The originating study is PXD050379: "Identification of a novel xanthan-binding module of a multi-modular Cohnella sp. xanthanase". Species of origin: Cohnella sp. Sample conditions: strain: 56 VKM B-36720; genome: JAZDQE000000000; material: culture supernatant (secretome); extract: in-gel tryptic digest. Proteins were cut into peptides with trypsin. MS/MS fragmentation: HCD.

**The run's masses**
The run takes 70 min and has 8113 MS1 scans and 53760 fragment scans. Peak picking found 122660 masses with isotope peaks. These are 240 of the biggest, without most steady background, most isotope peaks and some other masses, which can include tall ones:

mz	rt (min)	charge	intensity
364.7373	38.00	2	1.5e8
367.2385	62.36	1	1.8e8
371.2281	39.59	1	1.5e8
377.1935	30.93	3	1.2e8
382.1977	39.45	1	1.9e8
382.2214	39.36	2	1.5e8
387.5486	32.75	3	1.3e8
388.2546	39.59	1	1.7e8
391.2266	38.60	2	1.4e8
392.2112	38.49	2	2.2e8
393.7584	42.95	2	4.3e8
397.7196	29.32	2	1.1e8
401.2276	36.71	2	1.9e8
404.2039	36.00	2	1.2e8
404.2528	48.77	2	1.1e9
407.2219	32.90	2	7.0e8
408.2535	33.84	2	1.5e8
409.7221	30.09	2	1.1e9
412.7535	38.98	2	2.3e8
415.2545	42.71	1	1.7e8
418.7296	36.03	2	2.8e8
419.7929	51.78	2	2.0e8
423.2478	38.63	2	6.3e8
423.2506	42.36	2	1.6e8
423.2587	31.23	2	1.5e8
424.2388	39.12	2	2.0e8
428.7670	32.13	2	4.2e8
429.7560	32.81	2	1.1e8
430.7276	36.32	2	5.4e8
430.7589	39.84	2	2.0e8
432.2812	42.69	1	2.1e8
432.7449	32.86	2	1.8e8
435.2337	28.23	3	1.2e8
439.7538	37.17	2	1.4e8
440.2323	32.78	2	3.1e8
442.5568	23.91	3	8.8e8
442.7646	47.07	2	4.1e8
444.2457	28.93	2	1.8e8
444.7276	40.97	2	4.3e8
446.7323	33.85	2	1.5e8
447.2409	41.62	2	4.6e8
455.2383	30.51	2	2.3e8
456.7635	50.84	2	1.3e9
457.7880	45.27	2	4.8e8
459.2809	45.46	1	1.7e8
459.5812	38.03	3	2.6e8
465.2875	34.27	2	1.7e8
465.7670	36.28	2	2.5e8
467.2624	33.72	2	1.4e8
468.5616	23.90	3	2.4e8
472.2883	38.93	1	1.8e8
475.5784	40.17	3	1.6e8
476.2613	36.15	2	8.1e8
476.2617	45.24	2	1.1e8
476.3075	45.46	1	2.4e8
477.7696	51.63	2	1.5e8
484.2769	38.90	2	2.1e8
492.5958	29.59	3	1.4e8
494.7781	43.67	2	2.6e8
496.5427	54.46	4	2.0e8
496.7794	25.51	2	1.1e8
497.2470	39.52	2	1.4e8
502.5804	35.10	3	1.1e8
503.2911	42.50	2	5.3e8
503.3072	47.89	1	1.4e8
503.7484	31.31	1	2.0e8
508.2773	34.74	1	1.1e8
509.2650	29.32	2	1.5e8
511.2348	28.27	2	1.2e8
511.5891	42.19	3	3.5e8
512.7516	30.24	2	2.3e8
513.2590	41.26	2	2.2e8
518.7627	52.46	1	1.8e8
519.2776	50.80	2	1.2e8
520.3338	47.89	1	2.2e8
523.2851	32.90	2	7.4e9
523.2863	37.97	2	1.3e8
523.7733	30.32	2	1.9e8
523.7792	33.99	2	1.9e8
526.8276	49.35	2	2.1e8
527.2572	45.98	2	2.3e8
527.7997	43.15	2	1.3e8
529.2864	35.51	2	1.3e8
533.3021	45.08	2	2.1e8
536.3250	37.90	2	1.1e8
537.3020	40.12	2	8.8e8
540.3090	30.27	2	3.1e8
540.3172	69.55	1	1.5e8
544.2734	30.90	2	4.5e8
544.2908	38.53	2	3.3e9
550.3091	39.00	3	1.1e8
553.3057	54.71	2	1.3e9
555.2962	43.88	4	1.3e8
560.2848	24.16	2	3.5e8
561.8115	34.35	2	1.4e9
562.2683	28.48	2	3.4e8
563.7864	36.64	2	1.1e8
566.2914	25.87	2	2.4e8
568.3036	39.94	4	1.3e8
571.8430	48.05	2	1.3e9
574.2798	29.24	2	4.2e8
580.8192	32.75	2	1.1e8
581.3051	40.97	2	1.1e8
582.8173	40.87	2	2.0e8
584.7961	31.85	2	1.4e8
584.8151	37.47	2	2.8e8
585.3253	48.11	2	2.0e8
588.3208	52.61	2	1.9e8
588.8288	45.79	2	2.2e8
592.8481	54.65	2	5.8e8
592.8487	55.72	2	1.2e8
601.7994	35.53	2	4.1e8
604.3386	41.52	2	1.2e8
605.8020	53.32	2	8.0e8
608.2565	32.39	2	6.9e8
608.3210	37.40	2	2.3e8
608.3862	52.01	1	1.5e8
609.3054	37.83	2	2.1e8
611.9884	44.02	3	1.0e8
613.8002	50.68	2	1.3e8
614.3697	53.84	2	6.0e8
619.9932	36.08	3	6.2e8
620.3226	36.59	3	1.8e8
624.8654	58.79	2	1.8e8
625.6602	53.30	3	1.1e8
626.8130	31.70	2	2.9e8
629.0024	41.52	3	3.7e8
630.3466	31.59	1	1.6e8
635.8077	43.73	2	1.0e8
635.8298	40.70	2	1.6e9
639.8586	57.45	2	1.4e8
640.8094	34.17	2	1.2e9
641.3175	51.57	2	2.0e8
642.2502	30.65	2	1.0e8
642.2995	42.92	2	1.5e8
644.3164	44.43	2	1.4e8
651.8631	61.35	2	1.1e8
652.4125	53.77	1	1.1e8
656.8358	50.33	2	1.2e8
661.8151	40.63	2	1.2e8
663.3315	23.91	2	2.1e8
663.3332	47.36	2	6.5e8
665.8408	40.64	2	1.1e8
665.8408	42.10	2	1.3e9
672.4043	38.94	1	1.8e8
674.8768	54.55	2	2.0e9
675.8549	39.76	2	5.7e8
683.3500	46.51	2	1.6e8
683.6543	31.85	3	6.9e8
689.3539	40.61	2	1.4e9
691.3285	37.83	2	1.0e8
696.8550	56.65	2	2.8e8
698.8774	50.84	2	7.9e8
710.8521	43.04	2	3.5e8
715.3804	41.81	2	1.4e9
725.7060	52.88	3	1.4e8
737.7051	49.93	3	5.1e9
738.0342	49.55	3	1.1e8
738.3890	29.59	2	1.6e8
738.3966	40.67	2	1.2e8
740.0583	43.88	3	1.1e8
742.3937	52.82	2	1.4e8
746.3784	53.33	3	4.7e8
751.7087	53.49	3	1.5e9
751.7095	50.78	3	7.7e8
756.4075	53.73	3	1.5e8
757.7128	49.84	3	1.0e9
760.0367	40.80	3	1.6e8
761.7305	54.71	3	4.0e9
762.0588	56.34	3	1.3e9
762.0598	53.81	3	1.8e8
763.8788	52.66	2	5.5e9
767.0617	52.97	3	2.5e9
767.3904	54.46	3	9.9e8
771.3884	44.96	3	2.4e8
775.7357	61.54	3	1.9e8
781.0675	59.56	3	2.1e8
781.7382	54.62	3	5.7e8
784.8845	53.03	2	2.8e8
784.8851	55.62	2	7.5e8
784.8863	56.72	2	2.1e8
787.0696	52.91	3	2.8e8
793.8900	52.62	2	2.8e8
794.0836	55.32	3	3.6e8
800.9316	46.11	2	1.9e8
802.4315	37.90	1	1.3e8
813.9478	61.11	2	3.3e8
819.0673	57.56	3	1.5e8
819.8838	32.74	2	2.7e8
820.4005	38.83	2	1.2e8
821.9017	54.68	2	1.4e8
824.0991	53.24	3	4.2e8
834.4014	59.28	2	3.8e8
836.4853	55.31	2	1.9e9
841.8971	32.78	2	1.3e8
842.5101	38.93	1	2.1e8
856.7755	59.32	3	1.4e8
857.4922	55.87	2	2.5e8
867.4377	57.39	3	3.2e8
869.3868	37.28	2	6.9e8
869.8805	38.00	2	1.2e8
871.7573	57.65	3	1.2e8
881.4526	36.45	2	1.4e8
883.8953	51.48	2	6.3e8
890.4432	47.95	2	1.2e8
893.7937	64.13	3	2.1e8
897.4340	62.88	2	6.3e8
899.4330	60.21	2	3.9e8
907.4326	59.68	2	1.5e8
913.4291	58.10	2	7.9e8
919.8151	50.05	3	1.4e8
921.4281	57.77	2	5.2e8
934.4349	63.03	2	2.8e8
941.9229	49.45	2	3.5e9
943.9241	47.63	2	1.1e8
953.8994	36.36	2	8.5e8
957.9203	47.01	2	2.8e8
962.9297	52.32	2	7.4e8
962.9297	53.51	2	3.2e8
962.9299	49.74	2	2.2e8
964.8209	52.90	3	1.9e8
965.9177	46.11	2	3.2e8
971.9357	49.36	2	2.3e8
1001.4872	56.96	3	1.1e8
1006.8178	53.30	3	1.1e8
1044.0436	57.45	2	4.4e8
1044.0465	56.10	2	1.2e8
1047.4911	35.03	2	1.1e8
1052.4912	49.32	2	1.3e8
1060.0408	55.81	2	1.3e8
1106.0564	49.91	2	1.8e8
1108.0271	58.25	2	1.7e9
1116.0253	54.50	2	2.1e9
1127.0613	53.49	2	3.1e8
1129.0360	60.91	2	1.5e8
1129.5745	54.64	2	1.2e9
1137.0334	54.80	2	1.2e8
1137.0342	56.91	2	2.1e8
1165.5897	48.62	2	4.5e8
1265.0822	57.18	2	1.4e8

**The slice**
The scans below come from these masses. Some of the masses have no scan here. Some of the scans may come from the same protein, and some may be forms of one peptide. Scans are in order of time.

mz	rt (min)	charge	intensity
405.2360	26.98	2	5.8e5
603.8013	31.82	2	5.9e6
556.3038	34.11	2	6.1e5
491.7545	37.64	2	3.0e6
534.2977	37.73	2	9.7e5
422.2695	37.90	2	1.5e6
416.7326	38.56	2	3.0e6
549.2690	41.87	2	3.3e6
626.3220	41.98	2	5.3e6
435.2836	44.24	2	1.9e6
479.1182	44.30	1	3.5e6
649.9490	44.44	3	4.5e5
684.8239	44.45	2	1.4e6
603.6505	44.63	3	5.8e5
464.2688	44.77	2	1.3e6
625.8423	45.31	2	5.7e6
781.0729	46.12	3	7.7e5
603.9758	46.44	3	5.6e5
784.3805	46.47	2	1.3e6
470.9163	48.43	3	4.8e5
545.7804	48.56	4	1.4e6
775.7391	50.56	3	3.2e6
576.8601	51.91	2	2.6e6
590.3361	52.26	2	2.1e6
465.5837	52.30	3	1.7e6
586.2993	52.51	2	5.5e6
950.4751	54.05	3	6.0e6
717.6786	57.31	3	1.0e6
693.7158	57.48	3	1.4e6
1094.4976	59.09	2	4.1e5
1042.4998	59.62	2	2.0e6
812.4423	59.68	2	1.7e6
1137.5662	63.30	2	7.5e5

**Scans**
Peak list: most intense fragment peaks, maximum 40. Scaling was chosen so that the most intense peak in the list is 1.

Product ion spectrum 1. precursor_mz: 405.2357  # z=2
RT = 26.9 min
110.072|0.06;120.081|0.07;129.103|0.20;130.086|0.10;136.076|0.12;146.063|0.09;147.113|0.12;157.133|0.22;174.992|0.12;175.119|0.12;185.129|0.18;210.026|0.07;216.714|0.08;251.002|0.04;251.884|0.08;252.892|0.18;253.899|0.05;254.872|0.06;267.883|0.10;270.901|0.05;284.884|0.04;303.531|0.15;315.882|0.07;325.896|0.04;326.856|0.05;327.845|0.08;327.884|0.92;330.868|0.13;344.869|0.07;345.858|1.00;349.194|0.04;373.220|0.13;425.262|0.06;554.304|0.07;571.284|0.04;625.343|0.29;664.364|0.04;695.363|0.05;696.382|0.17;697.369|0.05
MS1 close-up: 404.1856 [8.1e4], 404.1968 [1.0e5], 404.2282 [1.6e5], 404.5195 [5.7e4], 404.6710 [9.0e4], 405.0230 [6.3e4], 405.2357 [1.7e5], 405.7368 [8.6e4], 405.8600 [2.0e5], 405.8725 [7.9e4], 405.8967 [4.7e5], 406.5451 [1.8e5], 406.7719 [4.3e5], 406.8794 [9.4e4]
Peptide call: LAAELHR - highly likely, 85%
Peaks accounted for:
mz,ion
110.072,immonium H
157.133,a2
175.119,y1
185.129,b2
425.262,y3
554.304,y4
625.343,y5
696.382,y6

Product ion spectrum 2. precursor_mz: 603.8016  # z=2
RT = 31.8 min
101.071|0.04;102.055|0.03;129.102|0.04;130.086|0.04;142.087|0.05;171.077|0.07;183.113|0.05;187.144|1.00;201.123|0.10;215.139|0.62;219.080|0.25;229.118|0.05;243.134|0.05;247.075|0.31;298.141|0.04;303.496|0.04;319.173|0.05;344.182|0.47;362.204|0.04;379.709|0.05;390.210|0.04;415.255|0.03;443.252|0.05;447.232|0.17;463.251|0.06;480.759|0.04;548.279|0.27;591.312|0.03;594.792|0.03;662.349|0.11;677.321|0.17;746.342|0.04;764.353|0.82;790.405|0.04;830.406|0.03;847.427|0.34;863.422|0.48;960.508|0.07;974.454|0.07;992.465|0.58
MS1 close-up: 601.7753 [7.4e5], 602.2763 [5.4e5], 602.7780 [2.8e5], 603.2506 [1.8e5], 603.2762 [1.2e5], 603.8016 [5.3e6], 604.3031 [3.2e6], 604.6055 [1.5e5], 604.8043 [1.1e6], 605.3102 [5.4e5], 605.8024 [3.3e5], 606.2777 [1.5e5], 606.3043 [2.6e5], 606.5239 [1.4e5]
Peptide call: TLEVSETGASGR - almost certain, 99%
Peaks accounted for:
mz,ion
102.055,immonium E
187.144,a2
201.123,int EV-28
215.139,b2
229.118,int EV
243.134,int LE
319.173,y3
344.182,b3
390.210,y4
415.255,a4
443.252,b4
447.232,y5
548.279,y6
594.792,p-18^2
677.321,y7
746.342,y8-18
764.353,y8
863.422,y9
974.454,y10-18
992.465,y10

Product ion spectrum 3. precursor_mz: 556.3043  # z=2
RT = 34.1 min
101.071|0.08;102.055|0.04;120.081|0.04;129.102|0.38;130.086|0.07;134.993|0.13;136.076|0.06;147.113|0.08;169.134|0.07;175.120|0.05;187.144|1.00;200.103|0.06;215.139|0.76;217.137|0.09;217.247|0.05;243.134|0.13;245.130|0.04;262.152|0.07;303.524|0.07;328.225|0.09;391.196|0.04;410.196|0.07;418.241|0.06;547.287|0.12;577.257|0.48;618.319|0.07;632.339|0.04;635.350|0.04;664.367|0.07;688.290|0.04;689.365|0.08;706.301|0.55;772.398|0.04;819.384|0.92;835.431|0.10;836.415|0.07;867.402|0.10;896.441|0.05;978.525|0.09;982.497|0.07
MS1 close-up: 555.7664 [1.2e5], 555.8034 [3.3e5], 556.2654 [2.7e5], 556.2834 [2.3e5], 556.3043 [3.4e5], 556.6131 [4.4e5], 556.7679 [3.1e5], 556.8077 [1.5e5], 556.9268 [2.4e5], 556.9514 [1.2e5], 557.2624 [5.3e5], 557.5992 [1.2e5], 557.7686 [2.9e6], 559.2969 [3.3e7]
Peptide call: KFAEFAAQAK as its M+1 isotope - more likely than not, 80%
Peaks accounted for:
mz,ion
101.071,immonium Q
102.055,immonium E
120.081,immonium F
129.102,y1-18
130.086,y1-17
147.113,y1
547.287,p-17^2
618.319,y6-17
635.350,y6
835.431,y8
982.497,y9

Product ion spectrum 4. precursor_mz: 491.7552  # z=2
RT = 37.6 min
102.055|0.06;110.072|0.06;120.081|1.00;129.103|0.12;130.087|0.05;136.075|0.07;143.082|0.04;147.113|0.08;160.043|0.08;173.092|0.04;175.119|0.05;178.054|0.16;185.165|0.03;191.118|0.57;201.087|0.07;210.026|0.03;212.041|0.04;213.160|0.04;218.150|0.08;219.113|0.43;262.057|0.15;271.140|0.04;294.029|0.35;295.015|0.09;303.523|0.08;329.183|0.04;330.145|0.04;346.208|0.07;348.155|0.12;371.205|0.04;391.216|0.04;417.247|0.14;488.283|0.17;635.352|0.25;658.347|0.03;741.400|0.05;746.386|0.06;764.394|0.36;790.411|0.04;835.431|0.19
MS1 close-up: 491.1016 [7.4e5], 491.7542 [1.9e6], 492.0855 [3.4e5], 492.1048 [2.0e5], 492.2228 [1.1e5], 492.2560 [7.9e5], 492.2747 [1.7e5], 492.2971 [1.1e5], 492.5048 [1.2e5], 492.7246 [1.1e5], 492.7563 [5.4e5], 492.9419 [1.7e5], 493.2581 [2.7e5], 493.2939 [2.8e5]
Peptide call: FAEFAAQAK - almost certain, 99%
Peaks accounted for:
mz,ion
102.055,immonium E
120.081,immonium F
129.103,y1-18
130.087,y1-17
143.082,int AA
147.113,y1
173.092,int AE-28
191.118,a2
201.087,int AE
218.150,y2
219.113,b2
271.140,int AAQ
329.183,y3-17
330.145,b3-18
346.208,y3
348.155,b3
417.247,y4
488.283,y5
635.352,y6
746.386,y7-18
764.394,y7
835.431,y8

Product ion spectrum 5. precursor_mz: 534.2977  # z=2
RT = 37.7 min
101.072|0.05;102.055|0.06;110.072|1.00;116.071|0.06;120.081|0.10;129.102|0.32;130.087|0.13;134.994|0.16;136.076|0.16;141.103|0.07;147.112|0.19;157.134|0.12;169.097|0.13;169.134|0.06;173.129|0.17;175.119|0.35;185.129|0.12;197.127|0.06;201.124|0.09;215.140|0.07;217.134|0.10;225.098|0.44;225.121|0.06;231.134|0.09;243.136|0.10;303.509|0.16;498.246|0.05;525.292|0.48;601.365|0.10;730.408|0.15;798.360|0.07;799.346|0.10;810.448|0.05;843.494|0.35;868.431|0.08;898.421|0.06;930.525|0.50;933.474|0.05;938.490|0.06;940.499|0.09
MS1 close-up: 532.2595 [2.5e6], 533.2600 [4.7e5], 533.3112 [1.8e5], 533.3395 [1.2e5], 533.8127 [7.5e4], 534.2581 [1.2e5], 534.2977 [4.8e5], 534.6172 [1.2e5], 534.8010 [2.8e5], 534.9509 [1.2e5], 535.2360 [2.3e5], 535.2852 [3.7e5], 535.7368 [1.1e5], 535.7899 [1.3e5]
Peptide call: HSIEVVIDR - almost certain, 99%
Peaks accounted for:
mz,ion
102.055,immonium E
110.072,immonium H
173.129,int SI-28
175.119,y1
201.124,int SI
215.140,int IE-28
225.098,b2
225.121,int IE-18
243.136,int IE
525.292,p-18^2
601.365,y5
730.408,y6
843.494,y7
930.525,y8

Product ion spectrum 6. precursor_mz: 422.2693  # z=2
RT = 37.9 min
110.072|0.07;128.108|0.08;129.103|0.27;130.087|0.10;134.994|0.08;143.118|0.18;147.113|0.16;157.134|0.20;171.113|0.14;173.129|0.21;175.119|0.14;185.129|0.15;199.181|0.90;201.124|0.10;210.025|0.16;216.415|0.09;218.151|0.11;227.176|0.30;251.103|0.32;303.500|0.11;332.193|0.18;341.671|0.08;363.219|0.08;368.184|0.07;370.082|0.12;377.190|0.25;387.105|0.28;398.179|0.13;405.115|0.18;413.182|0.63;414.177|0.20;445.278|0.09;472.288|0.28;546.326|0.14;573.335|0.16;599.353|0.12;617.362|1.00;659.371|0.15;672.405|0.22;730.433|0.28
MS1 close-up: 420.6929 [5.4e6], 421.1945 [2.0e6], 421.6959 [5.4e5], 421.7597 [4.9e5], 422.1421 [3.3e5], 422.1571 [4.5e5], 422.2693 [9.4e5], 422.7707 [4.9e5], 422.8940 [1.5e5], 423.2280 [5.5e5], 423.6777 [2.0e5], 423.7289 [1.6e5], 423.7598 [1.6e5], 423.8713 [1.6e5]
Peptide call: LLATINAK - almost certain, 99%
Peaks accounted for:
mz,ion
129.103,y1-18
130.087,y1-17
147.113,y1
157.134,int LA-28
185.129,int LA
199.181,a2
201.124,y2-17
218.151,y2
227.176,b2
332.193,y3
445.278,y4
546.326,y5
599.353,y6-18
617.362,y6

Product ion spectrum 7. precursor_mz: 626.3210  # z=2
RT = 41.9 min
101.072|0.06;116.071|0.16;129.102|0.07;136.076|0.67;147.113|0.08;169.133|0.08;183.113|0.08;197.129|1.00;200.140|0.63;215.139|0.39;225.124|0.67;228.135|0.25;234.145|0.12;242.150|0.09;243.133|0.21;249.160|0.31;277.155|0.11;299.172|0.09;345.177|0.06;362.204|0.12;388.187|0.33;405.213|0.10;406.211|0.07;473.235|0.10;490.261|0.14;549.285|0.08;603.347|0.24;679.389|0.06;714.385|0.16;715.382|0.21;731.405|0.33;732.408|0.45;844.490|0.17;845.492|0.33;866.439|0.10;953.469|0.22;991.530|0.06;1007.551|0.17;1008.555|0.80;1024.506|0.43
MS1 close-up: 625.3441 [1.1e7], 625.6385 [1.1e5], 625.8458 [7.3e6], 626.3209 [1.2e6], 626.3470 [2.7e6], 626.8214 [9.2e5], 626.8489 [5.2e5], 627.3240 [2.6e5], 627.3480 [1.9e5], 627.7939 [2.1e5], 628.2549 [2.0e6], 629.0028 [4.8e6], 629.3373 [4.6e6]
Peptide call: NIASGTAADYIR - highly likely, 90%
Peaks accounted for:
mz,ion
136.076,immonium Y
200.140,a2
228.135,b2
299.172,b3
405.213,y7^2
866.439,y8
953.469,y9
1024.506,y10

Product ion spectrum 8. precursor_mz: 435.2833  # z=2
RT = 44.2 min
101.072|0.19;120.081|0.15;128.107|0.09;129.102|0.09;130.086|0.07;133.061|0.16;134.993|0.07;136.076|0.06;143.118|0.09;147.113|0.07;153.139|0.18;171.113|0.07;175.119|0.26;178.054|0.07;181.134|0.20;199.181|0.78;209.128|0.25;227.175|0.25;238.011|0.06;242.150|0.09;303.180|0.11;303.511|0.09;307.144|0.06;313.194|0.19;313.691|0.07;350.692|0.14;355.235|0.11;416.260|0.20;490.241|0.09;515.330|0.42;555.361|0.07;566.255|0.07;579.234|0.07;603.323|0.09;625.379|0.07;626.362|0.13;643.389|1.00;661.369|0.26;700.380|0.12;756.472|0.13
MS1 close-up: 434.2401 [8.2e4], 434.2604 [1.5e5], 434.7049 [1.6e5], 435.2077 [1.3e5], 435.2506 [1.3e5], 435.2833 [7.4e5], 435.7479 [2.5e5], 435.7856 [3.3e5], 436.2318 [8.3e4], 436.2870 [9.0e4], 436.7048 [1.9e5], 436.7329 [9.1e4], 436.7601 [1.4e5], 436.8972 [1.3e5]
Peptide call: LLQVLQR - almost certain, 99%
Peaks accounted for:
mz,ion
101.072,immonium Q
175.119,y1
199.181,a2
227.175,b2
242.150,int LQ
303.180,y2
355.235,b3
416.260,y3
515.330,y4
626.362,y5-17
643.389,y5
756.472,y6

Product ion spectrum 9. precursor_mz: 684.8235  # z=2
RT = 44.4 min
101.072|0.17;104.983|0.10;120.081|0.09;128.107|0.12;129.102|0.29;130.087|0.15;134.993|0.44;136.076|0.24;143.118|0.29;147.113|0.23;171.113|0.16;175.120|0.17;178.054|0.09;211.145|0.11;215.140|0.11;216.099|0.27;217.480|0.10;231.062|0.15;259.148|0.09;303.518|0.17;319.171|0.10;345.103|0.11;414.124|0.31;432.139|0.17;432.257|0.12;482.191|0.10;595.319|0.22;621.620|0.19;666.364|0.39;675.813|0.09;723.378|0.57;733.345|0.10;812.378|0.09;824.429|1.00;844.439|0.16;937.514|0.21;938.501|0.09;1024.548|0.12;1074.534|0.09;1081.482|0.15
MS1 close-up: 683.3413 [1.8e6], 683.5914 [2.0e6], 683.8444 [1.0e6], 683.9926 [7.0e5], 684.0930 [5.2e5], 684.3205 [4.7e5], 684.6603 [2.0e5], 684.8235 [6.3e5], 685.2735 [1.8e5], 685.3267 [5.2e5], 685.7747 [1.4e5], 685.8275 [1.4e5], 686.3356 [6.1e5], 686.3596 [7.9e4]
Peptide call: DDNSLTGAYLSGR - almost certain, 99%
Peaks accounted for:
mz,ion
136.076,immonium Y
175.120,y1
215.140,int LT
231.062,b2
319.171,y3
345.103,b3
414.124,b4-18
432.139,b4
432.257,y4
595.319,y5
666.364,y6
675.813,p-18^2
723.378,y7
824.429,y8
937.514,y9
1024.548,y10

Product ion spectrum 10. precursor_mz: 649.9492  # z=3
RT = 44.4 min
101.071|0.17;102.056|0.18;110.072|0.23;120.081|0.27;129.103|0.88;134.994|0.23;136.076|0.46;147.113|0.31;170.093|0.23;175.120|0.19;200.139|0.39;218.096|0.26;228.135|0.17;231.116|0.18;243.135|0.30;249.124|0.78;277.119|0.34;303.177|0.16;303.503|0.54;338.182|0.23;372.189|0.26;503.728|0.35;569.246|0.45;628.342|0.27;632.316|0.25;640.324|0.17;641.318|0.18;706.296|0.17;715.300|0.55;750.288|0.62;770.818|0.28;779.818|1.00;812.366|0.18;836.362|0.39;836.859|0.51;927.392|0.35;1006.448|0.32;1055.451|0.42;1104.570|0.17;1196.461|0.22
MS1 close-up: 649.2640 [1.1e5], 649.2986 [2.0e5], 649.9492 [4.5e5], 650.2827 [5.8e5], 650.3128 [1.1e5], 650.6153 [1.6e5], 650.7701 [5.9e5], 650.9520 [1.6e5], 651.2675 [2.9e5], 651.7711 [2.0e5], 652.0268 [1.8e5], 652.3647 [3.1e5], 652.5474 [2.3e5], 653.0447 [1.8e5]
Peptide call: EFIEEYMGAKPC[Carbamidomethyl]EGC[Carbamidomethyl]K - highly likely, 90%
Peaks accounted for:
mz,ion
102.056,a1
120.081,immonium F
129.103,y1-18
136.076,immonium Y
147.113,y1
200.139,int AK
243.135,int IE
249.124,a2
277.119,b2
372.189,b3-18
503.728,y9^2
569.246,y10^2
706.296,y12-18^2
715.300,y12^2
750.288,y6
770.818,y13-18^2
779.818,y13^2
836.362,y14^2
836.859,y14^2 13C
1006.448,y9

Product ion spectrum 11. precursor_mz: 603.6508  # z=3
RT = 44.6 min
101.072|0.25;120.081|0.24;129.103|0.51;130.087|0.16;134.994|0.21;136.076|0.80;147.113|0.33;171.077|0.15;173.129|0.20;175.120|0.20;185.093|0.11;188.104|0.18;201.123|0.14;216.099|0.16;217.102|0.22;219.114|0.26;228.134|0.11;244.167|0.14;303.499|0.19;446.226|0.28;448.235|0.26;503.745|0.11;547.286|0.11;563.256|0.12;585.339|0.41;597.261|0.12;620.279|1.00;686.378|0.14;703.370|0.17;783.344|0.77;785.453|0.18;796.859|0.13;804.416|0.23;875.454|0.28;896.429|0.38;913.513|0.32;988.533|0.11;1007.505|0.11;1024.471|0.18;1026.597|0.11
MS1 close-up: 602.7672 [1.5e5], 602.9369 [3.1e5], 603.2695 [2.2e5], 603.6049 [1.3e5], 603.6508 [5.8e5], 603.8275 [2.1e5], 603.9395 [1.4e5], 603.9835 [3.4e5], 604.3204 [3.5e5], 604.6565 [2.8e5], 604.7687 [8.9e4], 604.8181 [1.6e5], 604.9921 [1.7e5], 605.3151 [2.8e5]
Peptide call: LKANGTTVQLYGDSWR - almost certain, 98%
Peaks accounted for:
mz,ion
101.072,immonium Q
136.076,immonium Y
173.129,int TV-28
175.120,y1
201.123,int TV
228.134,int VQ
448.235,y3
503.745,y8-18^2
563.256,y4
585.339,b6
620.279,y5
686.378,b7
783.344,y6
785.453,b8
896.429,y7
913.513,b9
1026.597,b10

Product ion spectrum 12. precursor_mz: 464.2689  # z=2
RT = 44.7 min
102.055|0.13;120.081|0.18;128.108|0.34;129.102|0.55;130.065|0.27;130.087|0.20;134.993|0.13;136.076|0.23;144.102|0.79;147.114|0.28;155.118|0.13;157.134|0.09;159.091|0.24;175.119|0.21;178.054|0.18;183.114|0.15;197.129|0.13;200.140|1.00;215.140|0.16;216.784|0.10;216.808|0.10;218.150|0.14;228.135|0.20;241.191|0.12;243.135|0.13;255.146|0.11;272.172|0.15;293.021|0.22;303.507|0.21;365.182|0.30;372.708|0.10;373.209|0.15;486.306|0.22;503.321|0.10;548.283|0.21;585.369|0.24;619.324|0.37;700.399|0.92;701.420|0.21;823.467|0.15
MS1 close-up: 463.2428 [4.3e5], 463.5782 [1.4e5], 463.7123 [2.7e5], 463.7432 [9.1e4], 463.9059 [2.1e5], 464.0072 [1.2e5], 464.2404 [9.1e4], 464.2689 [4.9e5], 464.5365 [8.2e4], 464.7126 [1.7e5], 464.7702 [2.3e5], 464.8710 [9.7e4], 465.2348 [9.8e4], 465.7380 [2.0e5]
Peptide call: NIDVTIPR - almost certain, 99%
Peaks accounted for:
mz,ion
175.119,y1
200.140,a2
228.135,b2
255.146,y2-17
272.172,y2
486.306,y4
585.369,y5
700.399,y6

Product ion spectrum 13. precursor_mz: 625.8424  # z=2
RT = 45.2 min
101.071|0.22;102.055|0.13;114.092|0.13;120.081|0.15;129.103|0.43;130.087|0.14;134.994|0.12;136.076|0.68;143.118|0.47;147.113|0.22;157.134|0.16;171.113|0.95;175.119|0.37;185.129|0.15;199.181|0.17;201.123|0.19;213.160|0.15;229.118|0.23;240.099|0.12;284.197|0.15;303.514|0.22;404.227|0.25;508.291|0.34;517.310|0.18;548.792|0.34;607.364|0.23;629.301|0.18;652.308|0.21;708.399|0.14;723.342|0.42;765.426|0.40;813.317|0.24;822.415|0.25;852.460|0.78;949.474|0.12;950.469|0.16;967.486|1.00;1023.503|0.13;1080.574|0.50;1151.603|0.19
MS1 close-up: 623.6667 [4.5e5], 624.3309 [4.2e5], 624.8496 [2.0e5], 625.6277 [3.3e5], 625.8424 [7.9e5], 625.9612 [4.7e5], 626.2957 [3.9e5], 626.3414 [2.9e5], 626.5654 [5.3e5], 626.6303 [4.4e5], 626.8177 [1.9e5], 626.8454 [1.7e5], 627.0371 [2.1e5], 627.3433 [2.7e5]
Peptide call: VALDSGTVGYIR - almost certain, 99%
Peaks accounted for:
mz,ion
136.076,immonium Y
143.118,a2
157.134,int AL-28
171.113,b2
175.119,y1
185.129,int AL
201.123,int TV
229.118,int LD
284.197,b3
508.291,y4
708.399,y6
765.426,y7
852.460,y8
949.474,y9-18
967.486,y9
1080.574,y10
1151.603,y11
Another precursor seems to contribute: GTHSPSMDIQVASNFER (3+), giving y5 652.308, y6 723.342, b8 813.317, y7 822.415, y8 950.469

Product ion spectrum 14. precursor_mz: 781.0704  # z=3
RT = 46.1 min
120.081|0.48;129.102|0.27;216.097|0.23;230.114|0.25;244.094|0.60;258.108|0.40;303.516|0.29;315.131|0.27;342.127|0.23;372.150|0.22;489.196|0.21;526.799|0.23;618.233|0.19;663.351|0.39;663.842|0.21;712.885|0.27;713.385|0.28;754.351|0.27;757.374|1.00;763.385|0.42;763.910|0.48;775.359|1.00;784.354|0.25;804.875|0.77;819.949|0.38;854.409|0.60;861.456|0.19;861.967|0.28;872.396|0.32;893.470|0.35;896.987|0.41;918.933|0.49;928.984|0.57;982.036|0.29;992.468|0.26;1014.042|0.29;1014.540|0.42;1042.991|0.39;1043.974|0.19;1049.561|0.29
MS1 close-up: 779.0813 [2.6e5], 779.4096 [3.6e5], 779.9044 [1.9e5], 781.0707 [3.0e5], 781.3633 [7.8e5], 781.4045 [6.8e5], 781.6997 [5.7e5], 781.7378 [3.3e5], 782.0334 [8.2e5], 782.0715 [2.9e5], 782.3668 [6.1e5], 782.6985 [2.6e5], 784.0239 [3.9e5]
Peptide call: NEAGLAM[Oxidation]LTVTGDNVQVRPSPR - highly likely, 90%
Peaks accounted for:
mz,ion
216.097,a2
244.094,b2
258.108,int EAG
315.131,b3
372.150,b4
526.799,y9^2
663.351,y12^2
712.885,y13^2
713.385,y13^2 13C
819.949,y15^2
893.470,y16^2
896.987,y17-64^2
928.984,y17^2
982.036,y19-64^2
1014.042,y19^2
1014.540,y19^2 13C
1049.561,y20^2

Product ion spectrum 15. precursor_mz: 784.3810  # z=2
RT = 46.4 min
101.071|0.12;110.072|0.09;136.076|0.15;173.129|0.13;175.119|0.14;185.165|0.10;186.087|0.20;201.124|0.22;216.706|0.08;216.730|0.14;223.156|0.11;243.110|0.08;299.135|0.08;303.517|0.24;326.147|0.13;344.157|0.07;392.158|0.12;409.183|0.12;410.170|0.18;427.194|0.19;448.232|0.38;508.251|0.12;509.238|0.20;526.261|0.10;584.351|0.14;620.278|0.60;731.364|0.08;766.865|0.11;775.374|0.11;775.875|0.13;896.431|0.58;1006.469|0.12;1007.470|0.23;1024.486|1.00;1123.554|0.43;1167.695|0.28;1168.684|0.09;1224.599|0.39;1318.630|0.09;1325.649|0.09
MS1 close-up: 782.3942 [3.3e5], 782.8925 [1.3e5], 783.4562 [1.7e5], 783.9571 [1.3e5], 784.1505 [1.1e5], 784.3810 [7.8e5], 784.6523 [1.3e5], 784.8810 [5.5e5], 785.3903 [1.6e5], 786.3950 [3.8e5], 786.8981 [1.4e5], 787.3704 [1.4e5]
Compared with scan 11, this peptide measures about 241.18 Da lighter. Recurring here: scan 11's y1, y3, y5 and y7. Shifted by that mass: scan 11's b6 to 344.157 (b4 here).
Peptide call: ANGTTVQLYGDSWR - almost certain, 99%
Peaks accounted for:
mz,ion
101.071,immonium Q
136.076,immonium Y
173.129,int TV-28
175.119,y1
186.087,b2
201.124,int TV
243.110,b3
326.147,b4-18
344.157,b4
427.194,b5-18
448.232,y3
526.261,b6-18
620.278,y5
775.374,p-18^2
775.875,p-18^2 13C
896.431,y7
1006.469,y8-18
1024.486,y8
1123.554,y9
1224.599,y10
1325.649,y11

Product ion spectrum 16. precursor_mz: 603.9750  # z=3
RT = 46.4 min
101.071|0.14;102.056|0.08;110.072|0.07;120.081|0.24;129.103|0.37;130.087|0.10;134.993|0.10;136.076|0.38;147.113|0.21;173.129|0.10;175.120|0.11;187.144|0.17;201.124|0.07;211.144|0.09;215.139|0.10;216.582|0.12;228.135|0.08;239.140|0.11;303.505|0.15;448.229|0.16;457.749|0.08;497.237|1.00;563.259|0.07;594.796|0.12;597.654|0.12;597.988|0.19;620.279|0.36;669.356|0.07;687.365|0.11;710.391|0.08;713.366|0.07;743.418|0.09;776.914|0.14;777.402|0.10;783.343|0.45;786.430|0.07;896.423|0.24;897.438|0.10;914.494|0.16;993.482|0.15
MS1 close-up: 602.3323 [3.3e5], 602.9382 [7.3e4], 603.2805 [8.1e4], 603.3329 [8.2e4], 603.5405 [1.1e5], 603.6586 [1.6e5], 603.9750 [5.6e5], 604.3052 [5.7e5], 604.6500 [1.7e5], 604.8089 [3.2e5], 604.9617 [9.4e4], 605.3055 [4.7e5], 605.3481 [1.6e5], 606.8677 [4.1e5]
Against scan 11, this peptide measures about 0.97 Da heavier. The peaks in common include that scan's y1, y3, y4, y5, y6 and y7. Moved by the same mass: scan 11's b7 to 687.365, b8 to 786.430, b9 to 914.494.
Peptide call: LKAN[Deamidated]GTTVQLYGDSWR - highly likely, 90%
Peaks accounted for:
mz,ion
101.071,immonium Q
136.076,immonium Y
175.120,y1
448.229,y3
457.749,b9^2
563.259,y4
620.279,y5
669.356,b7-18
687.365,b7
783.343,y6
786.430,b8
896.423,y7
914.494,b9

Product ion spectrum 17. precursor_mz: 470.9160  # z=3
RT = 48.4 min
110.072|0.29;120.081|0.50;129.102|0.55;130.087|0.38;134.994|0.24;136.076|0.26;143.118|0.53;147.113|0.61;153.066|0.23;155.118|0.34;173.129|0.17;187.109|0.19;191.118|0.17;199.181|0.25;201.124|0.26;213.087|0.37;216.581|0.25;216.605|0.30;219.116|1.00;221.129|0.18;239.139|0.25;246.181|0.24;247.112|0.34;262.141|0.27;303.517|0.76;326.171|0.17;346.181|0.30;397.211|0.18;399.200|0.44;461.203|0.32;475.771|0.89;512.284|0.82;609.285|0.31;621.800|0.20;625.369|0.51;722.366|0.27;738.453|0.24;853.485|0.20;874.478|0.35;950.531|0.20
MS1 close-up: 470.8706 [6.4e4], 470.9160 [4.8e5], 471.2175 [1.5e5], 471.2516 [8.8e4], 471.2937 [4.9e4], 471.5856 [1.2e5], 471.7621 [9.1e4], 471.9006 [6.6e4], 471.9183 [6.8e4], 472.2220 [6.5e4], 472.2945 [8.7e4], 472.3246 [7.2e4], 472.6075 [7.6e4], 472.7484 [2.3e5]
Peptide call: M[Oxidation]VVDPDLLLHDK - almost certain, 99%
Peaks accounted for:
mz,ion
110.072,immonium H
129.102,y1-18
130.087,y1-17
147.113,y1
213.087,int DP
219.116,a2
247.112,b2
262.141,y2
326.171,int PDL
346.181,b3
397.211,b4-64
399.200,y3
461.203,b4
475.771,y8^2
512.284,y4
625.369,y5
738.453,y6
853.485,y7
950.531,y8

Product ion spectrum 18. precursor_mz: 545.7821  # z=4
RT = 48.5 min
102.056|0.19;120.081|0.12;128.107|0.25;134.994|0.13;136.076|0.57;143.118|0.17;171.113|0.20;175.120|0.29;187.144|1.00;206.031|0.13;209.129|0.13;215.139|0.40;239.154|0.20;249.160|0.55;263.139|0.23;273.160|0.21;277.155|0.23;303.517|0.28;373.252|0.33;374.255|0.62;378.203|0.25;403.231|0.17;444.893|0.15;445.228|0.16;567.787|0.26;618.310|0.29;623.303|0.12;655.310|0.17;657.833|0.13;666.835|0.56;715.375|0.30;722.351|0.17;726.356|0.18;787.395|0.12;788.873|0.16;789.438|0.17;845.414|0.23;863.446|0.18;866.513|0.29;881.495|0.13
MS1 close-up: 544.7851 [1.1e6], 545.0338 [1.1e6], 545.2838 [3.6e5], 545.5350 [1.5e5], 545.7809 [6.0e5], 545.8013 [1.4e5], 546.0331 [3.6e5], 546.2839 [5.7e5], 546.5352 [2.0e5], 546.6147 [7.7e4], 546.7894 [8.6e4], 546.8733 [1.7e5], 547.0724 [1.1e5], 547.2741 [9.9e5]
Peptide call: TLYILDEPTTGLHAHDIDR - almost certain, 99%
Peaks accounted for:
mz,ion
102.056,immonium E
136.076,immonium Y
143.118,int GL-28
171.113,int GL
175.120,y1
187.144,a2
215.139,b2
249.160,int LY-28
277.155,int LY
378.203,b3
403.231,y3
444.893,y12^3
445.228,y12^3 13C
567.787,y10^2
618.310,y11^2
655.310,y5
657.833,y12-18^2
666.835,y12^2
722.351,y13-18^2
726.356,y6
788.873,y14^2
845.414,y15^2

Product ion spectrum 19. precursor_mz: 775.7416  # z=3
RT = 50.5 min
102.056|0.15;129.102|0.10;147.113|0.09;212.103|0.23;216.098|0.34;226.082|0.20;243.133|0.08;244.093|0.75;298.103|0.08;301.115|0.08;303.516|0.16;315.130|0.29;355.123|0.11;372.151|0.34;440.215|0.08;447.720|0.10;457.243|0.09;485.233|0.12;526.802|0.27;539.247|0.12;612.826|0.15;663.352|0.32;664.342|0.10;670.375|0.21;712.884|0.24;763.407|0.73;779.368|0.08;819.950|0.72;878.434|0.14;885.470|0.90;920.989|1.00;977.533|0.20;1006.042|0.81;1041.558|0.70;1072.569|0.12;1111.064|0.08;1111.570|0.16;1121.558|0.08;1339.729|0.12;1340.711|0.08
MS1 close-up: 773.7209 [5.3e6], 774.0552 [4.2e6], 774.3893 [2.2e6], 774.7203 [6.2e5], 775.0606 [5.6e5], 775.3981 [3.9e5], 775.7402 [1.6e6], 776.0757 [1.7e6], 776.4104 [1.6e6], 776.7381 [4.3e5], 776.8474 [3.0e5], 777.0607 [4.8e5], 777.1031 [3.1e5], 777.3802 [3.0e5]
Against scan 14, this peptide measures about 15.99 Da lighter. Shared peaks include that scan's b2, b3, b4, y9^2, y12^2, y13^2 and y15^2. Moved by the same mass, divided by the ion's charge: that scan's y16^2 to 885.470, y17^2 to 920.989, y19^2 to 1006.042, y20^2 to 1041.558.
Peptide call: NEAGLAMLTVTGDNVQVRPSPR - almost certain, 99%
Peaks accounted for:
mz,ion
102.056,immonium E
216.098,a2
226.082,b2-18
244.093,b2
298.103,b3-17
315.130,b3
355.123,b4-17
372.151,b4
457.243,a5
485.233,b5
526.802,y9^2
539.247,b6-17
612.826,y11^2
663.352,y12^2
712.884,y13^2
763.407,y14^2
819.950,y15^2
885.470,y16^2
920.989,y17^2
977.533,y18^2
1006.042,y19^2
1041.558,y20^2

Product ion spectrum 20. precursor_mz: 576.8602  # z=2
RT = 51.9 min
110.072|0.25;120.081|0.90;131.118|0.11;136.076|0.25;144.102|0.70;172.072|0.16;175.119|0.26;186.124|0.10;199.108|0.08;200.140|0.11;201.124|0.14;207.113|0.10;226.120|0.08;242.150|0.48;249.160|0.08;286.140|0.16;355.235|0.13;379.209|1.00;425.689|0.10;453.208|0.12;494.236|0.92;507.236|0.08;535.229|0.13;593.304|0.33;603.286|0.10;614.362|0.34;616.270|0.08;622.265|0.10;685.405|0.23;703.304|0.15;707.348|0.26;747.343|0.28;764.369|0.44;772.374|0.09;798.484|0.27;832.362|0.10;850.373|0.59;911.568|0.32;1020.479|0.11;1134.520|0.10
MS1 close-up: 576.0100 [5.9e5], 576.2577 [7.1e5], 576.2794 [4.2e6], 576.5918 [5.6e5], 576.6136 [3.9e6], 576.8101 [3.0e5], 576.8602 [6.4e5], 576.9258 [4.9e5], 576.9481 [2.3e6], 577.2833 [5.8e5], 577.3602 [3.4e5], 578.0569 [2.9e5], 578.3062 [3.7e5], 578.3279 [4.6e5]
Peptide call: LQILAPVVSGR - highly likely, 90%
Peaks accounted for:
mz,ion
175.119,y1
242.150,b2
355.235,b3
614.362,y6
685.405,y7
798.484,y8
911.568,y9

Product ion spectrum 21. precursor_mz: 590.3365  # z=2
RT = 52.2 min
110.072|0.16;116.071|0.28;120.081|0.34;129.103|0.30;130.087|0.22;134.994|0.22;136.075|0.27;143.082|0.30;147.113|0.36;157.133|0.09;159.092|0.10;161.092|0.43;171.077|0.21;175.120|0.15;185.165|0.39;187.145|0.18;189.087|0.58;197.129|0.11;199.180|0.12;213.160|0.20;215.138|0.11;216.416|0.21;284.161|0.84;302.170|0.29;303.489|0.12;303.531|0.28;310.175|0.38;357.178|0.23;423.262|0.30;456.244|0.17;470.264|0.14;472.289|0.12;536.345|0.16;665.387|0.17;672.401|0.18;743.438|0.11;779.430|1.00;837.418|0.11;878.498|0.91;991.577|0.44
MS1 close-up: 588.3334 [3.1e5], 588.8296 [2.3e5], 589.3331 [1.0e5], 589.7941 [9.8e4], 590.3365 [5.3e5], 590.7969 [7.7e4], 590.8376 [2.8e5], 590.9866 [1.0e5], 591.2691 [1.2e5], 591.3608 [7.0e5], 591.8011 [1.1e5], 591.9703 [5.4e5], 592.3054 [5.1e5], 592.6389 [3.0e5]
Peptide call: STLVNEILYK - almost certain, 99%
Peaks accounted for:
mz,ion
129.103,y1-18
130.087,y1-17
136.075,immonium Y
147.113,y1
161.092,a2
171.077,b2-18
185.165,int LV-28
187.145,int TL-28
189.087,b2
197.129,int TL-18
213.160,int LV
215.138,int TL
284.161,b3-18
302.170,b3
310.175,y2
357.178,int NEI
423.262,y3
456.244,int LVNE
470.264,int NEIL
536.345,y4
665.387,y5
779.430,y6
878.498,y7
991.577,y8

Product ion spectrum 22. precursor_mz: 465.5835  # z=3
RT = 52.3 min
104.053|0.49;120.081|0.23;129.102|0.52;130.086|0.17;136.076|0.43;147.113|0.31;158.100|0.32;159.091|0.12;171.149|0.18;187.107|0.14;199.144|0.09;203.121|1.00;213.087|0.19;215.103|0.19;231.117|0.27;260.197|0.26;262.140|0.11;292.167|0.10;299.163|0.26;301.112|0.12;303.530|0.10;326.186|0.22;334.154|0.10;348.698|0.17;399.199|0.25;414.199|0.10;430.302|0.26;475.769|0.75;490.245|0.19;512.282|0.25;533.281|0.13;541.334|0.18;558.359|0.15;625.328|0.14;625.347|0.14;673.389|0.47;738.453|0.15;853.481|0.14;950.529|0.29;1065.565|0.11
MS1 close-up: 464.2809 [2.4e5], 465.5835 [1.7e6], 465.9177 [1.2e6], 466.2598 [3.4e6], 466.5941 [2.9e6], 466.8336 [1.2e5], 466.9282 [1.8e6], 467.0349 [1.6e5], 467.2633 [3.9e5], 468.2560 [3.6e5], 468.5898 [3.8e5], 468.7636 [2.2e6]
Against scan 17, this peptide measures about 16.00 Da lighter. Recurring here: that scan's y1, y2, y3, y4, y6, y7, y8 and y8^2. Shifted by that mass: that scan's b2 to 231.117.
Peptide call: MVVDPDLLLHDK - almost certain, 99%
Peaks accounted for:
mz,ion
104.053,immonium M
129.102,y1-18
130.086,y1-17
147.113,y1
171.149,int VV-28
187.107,int VD-28
199.144,int VV
203.121,a2
213.087,int DP
215.103,int VD
231.117,b2
262.140,y2
399.199,y3
475.769,y8^2
512.282,y4
533.281,y9^2
738.453,y6
853.481,y7
950.529,y8
1065.565,y9

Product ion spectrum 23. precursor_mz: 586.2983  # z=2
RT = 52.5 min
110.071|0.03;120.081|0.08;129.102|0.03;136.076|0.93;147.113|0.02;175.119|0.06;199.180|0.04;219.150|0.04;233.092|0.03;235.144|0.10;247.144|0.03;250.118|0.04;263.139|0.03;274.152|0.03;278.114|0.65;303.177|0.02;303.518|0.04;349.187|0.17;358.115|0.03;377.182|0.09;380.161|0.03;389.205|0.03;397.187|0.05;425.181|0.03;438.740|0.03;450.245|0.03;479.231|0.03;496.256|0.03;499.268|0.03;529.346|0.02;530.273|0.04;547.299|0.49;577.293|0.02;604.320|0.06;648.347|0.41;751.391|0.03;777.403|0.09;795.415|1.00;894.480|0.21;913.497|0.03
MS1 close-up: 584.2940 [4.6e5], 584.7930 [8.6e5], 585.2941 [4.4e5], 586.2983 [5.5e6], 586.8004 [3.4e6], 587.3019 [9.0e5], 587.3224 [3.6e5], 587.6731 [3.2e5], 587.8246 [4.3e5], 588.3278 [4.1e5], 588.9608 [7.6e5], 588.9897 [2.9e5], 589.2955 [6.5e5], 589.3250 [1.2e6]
Peptide call: GGYVFTPFGAR - almost certain, 99%
Peaks accounted for:
mz,ion
120.081,immonium F
136.076,immonium Y
175.119,y1
219.150,int VF-28
235.144,int YV-28
247.144,int VF
250.118,a3
263.139,int YV
274.152,y5^2
278.114,b3
303.177,y3
349.187,a4
377.182,b4
389.205,y7-18^2
438.740,y8-18^2
450.245,y4
530.273,y5-17
547.299,y5
577.293,p-18^2
648.347,y6
777.403,y7-18
795.415,y7
894.480,y8

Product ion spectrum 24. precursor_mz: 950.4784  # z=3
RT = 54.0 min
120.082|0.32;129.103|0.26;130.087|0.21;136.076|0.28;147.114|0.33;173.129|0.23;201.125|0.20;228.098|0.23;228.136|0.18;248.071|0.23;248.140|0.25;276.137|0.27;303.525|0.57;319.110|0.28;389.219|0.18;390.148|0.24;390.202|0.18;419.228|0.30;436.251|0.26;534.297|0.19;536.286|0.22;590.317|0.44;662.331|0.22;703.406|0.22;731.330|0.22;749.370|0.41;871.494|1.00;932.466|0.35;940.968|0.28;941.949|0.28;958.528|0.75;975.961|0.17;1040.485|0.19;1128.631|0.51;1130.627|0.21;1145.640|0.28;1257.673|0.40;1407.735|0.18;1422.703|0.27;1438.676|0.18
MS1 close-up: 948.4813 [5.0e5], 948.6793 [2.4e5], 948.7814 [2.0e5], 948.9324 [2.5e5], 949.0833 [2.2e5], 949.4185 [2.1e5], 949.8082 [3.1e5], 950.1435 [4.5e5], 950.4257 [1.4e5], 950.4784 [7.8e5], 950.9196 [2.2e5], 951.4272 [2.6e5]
Peptide call: QFLGQM[Oxidation]DKPDVDSIEGLSPAISIDQK as its M+2 isotope - highly likely, 85%
Peaks accounted for:
mz,ion
120.082,immonium F
129.103,y1-18
130.087,y1-17
147.114,y1
173.129,int SI-28
201.125,int SI
248.140,a2
276.137,b2
389.219,b3
390.202,y3
436.251,y8^2
590.317,y5
703.406,y6
871.494,y8
958.528,y9
1128.631,y11
1257.673,y12

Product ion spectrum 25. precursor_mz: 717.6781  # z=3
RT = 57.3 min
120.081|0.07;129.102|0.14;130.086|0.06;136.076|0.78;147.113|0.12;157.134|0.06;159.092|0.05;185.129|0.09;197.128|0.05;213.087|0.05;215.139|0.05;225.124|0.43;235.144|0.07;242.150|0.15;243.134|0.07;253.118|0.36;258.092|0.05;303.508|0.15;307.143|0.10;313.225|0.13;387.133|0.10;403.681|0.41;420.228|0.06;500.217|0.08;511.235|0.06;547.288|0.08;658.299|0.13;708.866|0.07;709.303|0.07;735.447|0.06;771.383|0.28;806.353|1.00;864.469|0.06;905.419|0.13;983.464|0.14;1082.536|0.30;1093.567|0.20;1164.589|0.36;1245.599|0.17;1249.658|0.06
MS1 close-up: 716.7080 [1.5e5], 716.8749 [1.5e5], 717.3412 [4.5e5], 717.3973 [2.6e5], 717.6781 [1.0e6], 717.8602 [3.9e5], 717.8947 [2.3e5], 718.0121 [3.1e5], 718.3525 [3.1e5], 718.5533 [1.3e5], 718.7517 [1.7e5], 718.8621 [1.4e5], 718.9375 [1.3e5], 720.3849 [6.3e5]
Peptide call: IEMHFLPDVYVPC[Carbamidomethyl]EIC[Carbamidomethyl]K as its M+1 isotope - almost certain, 99%
Peaks accounted for:
mz,ion
120.081,immonium F
129.102,y1-18
130.086,y1-17
136.076,immonium Y
147.113,y1
197.128,int VP
213.087,int PD
215.139,a2
225.124,b2-18
243.134,b2
258.092,int PC[Carbamidomethyl]
307.143,y2
387.133,int PC[Carbamidomethyl]E
403.681,y6^2
420.228,y3
500.217,int PC[Carbamidomethyl]EI
511.235,b4
658.299,b5
709.303,y5
771.383,b6
806.353,y6
905.419,y7
983.464,b8
1082.536,b9
1245.599,b10

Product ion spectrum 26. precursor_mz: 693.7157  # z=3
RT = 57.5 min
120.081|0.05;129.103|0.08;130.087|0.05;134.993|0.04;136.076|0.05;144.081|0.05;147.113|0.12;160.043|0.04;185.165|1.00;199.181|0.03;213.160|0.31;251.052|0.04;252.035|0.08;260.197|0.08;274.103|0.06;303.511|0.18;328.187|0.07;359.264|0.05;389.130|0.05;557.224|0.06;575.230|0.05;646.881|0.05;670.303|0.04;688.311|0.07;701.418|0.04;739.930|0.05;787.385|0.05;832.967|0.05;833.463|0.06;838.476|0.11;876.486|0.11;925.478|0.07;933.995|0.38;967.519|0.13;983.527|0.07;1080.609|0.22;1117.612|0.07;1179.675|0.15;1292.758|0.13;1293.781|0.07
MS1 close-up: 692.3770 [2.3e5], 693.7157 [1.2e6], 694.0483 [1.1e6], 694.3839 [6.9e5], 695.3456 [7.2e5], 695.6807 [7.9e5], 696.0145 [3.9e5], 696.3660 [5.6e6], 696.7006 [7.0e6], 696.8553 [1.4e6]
Peptide call: LVDSGESVLVIEHNLDVIK - almost certain, 99%
Peaks accounted for:
mz,ion
129.103,y1-18
130.087,y1-17
147.113,y1
185.165,a2
213.160,b2
260.197,y2
274.103,int SGE
328.187,b3
359.264,y3
389.130,int DSGE
646.881,y11^2
670.303,b7-18
688.311,b7
701.418,y6
739.930,y13^2
787.385,b8
832.967,y15^2
833.463,y15^2 13C
838.476,y7
876.486,y16^2
925.478,y17-17^2
933.995,y17^2
967.519,y8
983.527,y18^2
1080.609,y9
1179.675,y10
1292.758,y11

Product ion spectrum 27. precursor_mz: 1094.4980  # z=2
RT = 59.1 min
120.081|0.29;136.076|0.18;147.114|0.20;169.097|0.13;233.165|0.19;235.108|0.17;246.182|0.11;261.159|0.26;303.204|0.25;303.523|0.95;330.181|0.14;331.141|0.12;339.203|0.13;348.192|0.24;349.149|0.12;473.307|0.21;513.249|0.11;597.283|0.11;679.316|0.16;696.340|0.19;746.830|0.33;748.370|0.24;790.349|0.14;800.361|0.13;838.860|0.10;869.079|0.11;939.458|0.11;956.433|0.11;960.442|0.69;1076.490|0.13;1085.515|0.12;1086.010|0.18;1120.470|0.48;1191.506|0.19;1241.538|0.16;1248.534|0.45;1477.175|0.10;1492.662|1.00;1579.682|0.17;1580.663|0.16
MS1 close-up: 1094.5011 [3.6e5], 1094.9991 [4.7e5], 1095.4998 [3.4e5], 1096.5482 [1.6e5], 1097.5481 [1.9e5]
Peptide call: LFSFNSPFGAC[Carbamidomethyl]PDC[Carbamidomethyl]DGLGVK - almost certain, 99%
Peaks accounted for:
mz,ion
120.081,immonium F
147.114,y1
233.165,a2
235.108,int FS
246.182,y2
261.159,b2
303.204,y3
330.181,b3-18
331.141,int SFN-18
348.192,b3
349.149,int SFN
473.307,y5
679.316,b6-17
696.340,b6
746.830,y14^2
748.370,y7
790.349,y15^2
838.860,y16-17^2
960.442,y9
1120.470,y10
1191.506,y11
1248.534,y12
1492.662,y14
1579.682,y15

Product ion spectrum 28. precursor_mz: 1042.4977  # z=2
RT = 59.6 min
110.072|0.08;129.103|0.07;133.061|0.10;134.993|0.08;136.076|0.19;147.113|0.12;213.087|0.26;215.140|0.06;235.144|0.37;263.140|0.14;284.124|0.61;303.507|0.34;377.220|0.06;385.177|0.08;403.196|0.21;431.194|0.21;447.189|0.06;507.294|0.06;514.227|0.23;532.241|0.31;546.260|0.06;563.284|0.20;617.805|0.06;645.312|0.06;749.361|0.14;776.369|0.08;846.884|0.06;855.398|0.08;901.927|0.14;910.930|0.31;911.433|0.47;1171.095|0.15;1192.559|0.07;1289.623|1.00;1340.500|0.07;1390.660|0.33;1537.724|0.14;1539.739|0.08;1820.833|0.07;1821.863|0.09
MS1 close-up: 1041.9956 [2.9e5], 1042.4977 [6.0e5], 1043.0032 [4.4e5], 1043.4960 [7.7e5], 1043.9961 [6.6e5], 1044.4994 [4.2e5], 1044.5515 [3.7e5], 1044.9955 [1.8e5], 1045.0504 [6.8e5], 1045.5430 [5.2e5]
Peptide call: YVPDAFTPSNELWGEMVK as its M+1 isotope - almost certain, 99%
Peaks accounted for:
mz,ion
129.103,y1-18
136.076,immonium Y
147.113,y1
213.087,int PD
235.144,a2
263.140,b2
284.124,int PDA
377.220,y3
431.194,int PDAF
532.241,int PDAFT
546.260,b5
563.284,y5
645.312,y11^2
749.361,y6
776.369,b7-18
901.927,y16-18^2
910.930,y16^2
911.433,y16^2 13C
1192.559,y10
1289.623,y11
1390.660,y12
1537.724,y13
1820.833,y16

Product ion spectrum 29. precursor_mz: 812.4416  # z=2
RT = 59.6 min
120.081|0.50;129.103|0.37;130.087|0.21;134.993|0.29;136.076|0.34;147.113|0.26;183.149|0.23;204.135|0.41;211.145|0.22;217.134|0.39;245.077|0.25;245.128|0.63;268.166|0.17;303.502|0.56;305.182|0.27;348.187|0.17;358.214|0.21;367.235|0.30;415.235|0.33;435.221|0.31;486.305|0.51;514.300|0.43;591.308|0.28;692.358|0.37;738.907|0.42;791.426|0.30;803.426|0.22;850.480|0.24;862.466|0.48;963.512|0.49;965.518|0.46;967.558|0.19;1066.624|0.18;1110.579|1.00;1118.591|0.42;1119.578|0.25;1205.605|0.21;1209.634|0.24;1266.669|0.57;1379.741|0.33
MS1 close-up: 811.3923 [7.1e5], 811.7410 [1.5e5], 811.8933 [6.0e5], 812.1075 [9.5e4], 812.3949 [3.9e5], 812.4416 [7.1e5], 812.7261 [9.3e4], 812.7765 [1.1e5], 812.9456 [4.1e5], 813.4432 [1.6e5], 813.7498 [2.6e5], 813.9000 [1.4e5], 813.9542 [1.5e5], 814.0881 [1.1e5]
Peptide call: FPLGVFTAVTGVSGSGK - almost certain, 99%
Peaks accounted for:
mz,ion
120.081,immonium F
129.103,y1-18
130.087,y1-17
147.113,y1
183.149,int PL-28
204.135,y2
211.145,int PL
217.134,a2
245.128,b2
268.166,int PLG
348.187,y4
358.214,b3
367.235,int PLGV
415.235,b4
435.221,y5
486.305,a5
514.300,b5
591.308,y7
692.358,y8
738.907,y16^2
791.426,y9
862.466,y10
963.512,y11
1110.579,y12
1266.669,y14
1379.741,y15

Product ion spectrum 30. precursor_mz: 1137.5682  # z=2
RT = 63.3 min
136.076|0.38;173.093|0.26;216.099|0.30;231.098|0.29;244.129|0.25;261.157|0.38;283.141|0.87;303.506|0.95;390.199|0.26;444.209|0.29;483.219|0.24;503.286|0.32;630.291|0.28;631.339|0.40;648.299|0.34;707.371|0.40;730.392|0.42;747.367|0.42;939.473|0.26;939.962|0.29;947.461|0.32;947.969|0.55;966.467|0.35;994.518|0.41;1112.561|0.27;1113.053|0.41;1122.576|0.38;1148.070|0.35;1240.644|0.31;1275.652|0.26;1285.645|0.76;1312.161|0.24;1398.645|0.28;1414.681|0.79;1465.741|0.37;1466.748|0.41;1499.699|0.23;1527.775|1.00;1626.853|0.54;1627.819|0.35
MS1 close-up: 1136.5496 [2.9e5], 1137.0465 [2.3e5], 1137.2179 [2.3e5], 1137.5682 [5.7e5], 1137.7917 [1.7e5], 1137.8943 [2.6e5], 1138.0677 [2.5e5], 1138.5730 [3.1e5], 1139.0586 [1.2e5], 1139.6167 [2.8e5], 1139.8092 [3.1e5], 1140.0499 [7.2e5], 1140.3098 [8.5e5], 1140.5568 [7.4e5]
Peptide call: SGALDGFVLEYQTYVNAADLK - highly likely, 90%
Peaks accounted for:
mz,ion
136.076,immonium Y
216.099,b3
444.209,b5
483.219,b6-18
630.291,b7-18
631.339,y6
648.299,b7
747.367,b8
994.518,y9
1122.576,y10
1285.645,y11
1414.681,y12
1527.775,y13
1626.853,y14

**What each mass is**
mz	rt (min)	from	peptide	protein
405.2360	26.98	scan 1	LAAELHR	uvrA
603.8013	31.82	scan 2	TLEVSETGASGR	SpoIID/LytB domain-containing protein (A0ABT6TDH8)
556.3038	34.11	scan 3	KFAEFAAQAK as its M+1 isotope (uncertain)	VWA domain-containing protein (A0ABT6TLJ3), if the peptide is right
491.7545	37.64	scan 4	FAEFAAQAK	VWA domain-containing protein (A0ABT6TLJ3)
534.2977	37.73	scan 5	HSIEVVIDR	uvrA
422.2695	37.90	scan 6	LLATINAK	SpoIID/LytB domain-containing protein (A0ABT6TDH8)
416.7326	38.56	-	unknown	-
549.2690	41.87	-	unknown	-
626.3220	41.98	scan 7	NIASGTAADYIR	VWA domain-containing protein (A0ABT6TLJ3)
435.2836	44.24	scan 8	LLQVLQR	uvrA
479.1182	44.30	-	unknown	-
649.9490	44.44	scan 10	EFIEEYMGAKPC[Carbamidomethyl]EGC[Carbamidomethyl]K	uvrA
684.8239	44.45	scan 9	DDNSLTGAYLSGR	uvrA
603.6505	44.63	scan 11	LKANGTTVQLYGDSWR	SpoIID/LytB domain-containing protein (A0ABT6TDH8)
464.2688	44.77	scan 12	NIDVTIPR	uvrA
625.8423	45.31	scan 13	VALDSGTVGYIR	SpoIID/LytB domain-containing protein (A0ABT6TDH8)
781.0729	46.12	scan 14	NEAGLAM[Oxidation]LTVTGDNVQVRPSPR	SpoIID/LytB domain-containing protein (A0ABT6TDH8)
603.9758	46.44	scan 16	LKAN[Deamidated]GTTVQLYGDSWR	SpoIID/LytB domain-containing protein (A0ABT6TDH8)
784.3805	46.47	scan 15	ANGTTVQLYGDSWR	SpoIID/LytB domain-containing protein (A0ABT6TDH8)
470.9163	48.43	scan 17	M[Oxidation]VVDPDLLLHDK	uvrA
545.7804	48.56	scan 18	TLYILDEPTTGLHAHDIDR	uvrA
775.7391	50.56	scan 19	NEAGLAMLTVTGDNVQVRPSPR	SpoIID/LytB domain-containing protein (A0ABT6TDH8)
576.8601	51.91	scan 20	LQILAPVVSGR	uvrA
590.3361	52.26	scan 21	STLVNEILYK	uvrA
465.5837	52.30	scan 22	MVVDPDLLLHDK	uvrA
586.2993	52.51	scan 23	GGYVFTPFGAR	VWA domain-containing protein (A0ABT6TLJ3)
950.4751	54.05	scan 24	QFLGQM[Oxidation]DKPDVDSIEGLSPAISIDQK as its M+2 isotope	uvrA
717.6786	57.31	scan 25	IEMHFLPDVYVPC[Carbamidomethyl]EIC[Carbamidomethyl]K as its M+1 isotope	uvrA
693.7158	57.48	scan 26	LVDSGESVLVIEHNLDVIK	uvrA
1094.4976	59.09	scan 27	LFSFNSPFGAC[Carbamidomethyl]PDC[Carbamidomethyl]DGLGVK	uvrA
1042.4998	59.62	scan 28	YVPDAFTPSNELWGEMVK as its M+1 isotope	VWA domain-containing protein (A0ABT6TLJ3)
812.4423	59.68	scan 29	FPLGVFTAVTGVSGSGK	uvrA
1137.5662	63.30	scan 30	SGALDGFVLEYQTYVNAADLK	VWA domain-containing protein (A0ABT6TLJ3)

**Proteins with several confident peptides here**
- Scans 1, 5, 8, 9, 10, 12, 17, 18, 20, 21, 22, 24, 25, 26, 27 and 29: 15 peptides of UvrABC system protein A (uvrA, A0ABT6TU61, Cohnella hashimotonis). These scans cover residues 18-25, 65-90, 150-160, 200-208, 266-297, 395-410, 583-595, 629-655, 749-765, 838-844 and 850-894 of its 954 residues.
- Scans 2, 6, 11, 13, 14, 15, 16 and 19: 6 peptides of SpoIID/LytB domain-containing protein (KB449_07910, A0ABT6TDH8, Cohnella hashimotonis). These scans cover residues 446-457, 468-489, 530-537, 550-561 and 565-580 of its 702 residues.
- Scans 4, 7, 23, 28 and 30: 5 peptides of VWA domain-containing protein (KB449_22280, A0ABT6TLJ3, Cohnella hashimotonis). These scans cover residues 138-149, 153-170, 282-313 and 335-343 of its 562 residues. Scan 3 may belong here too.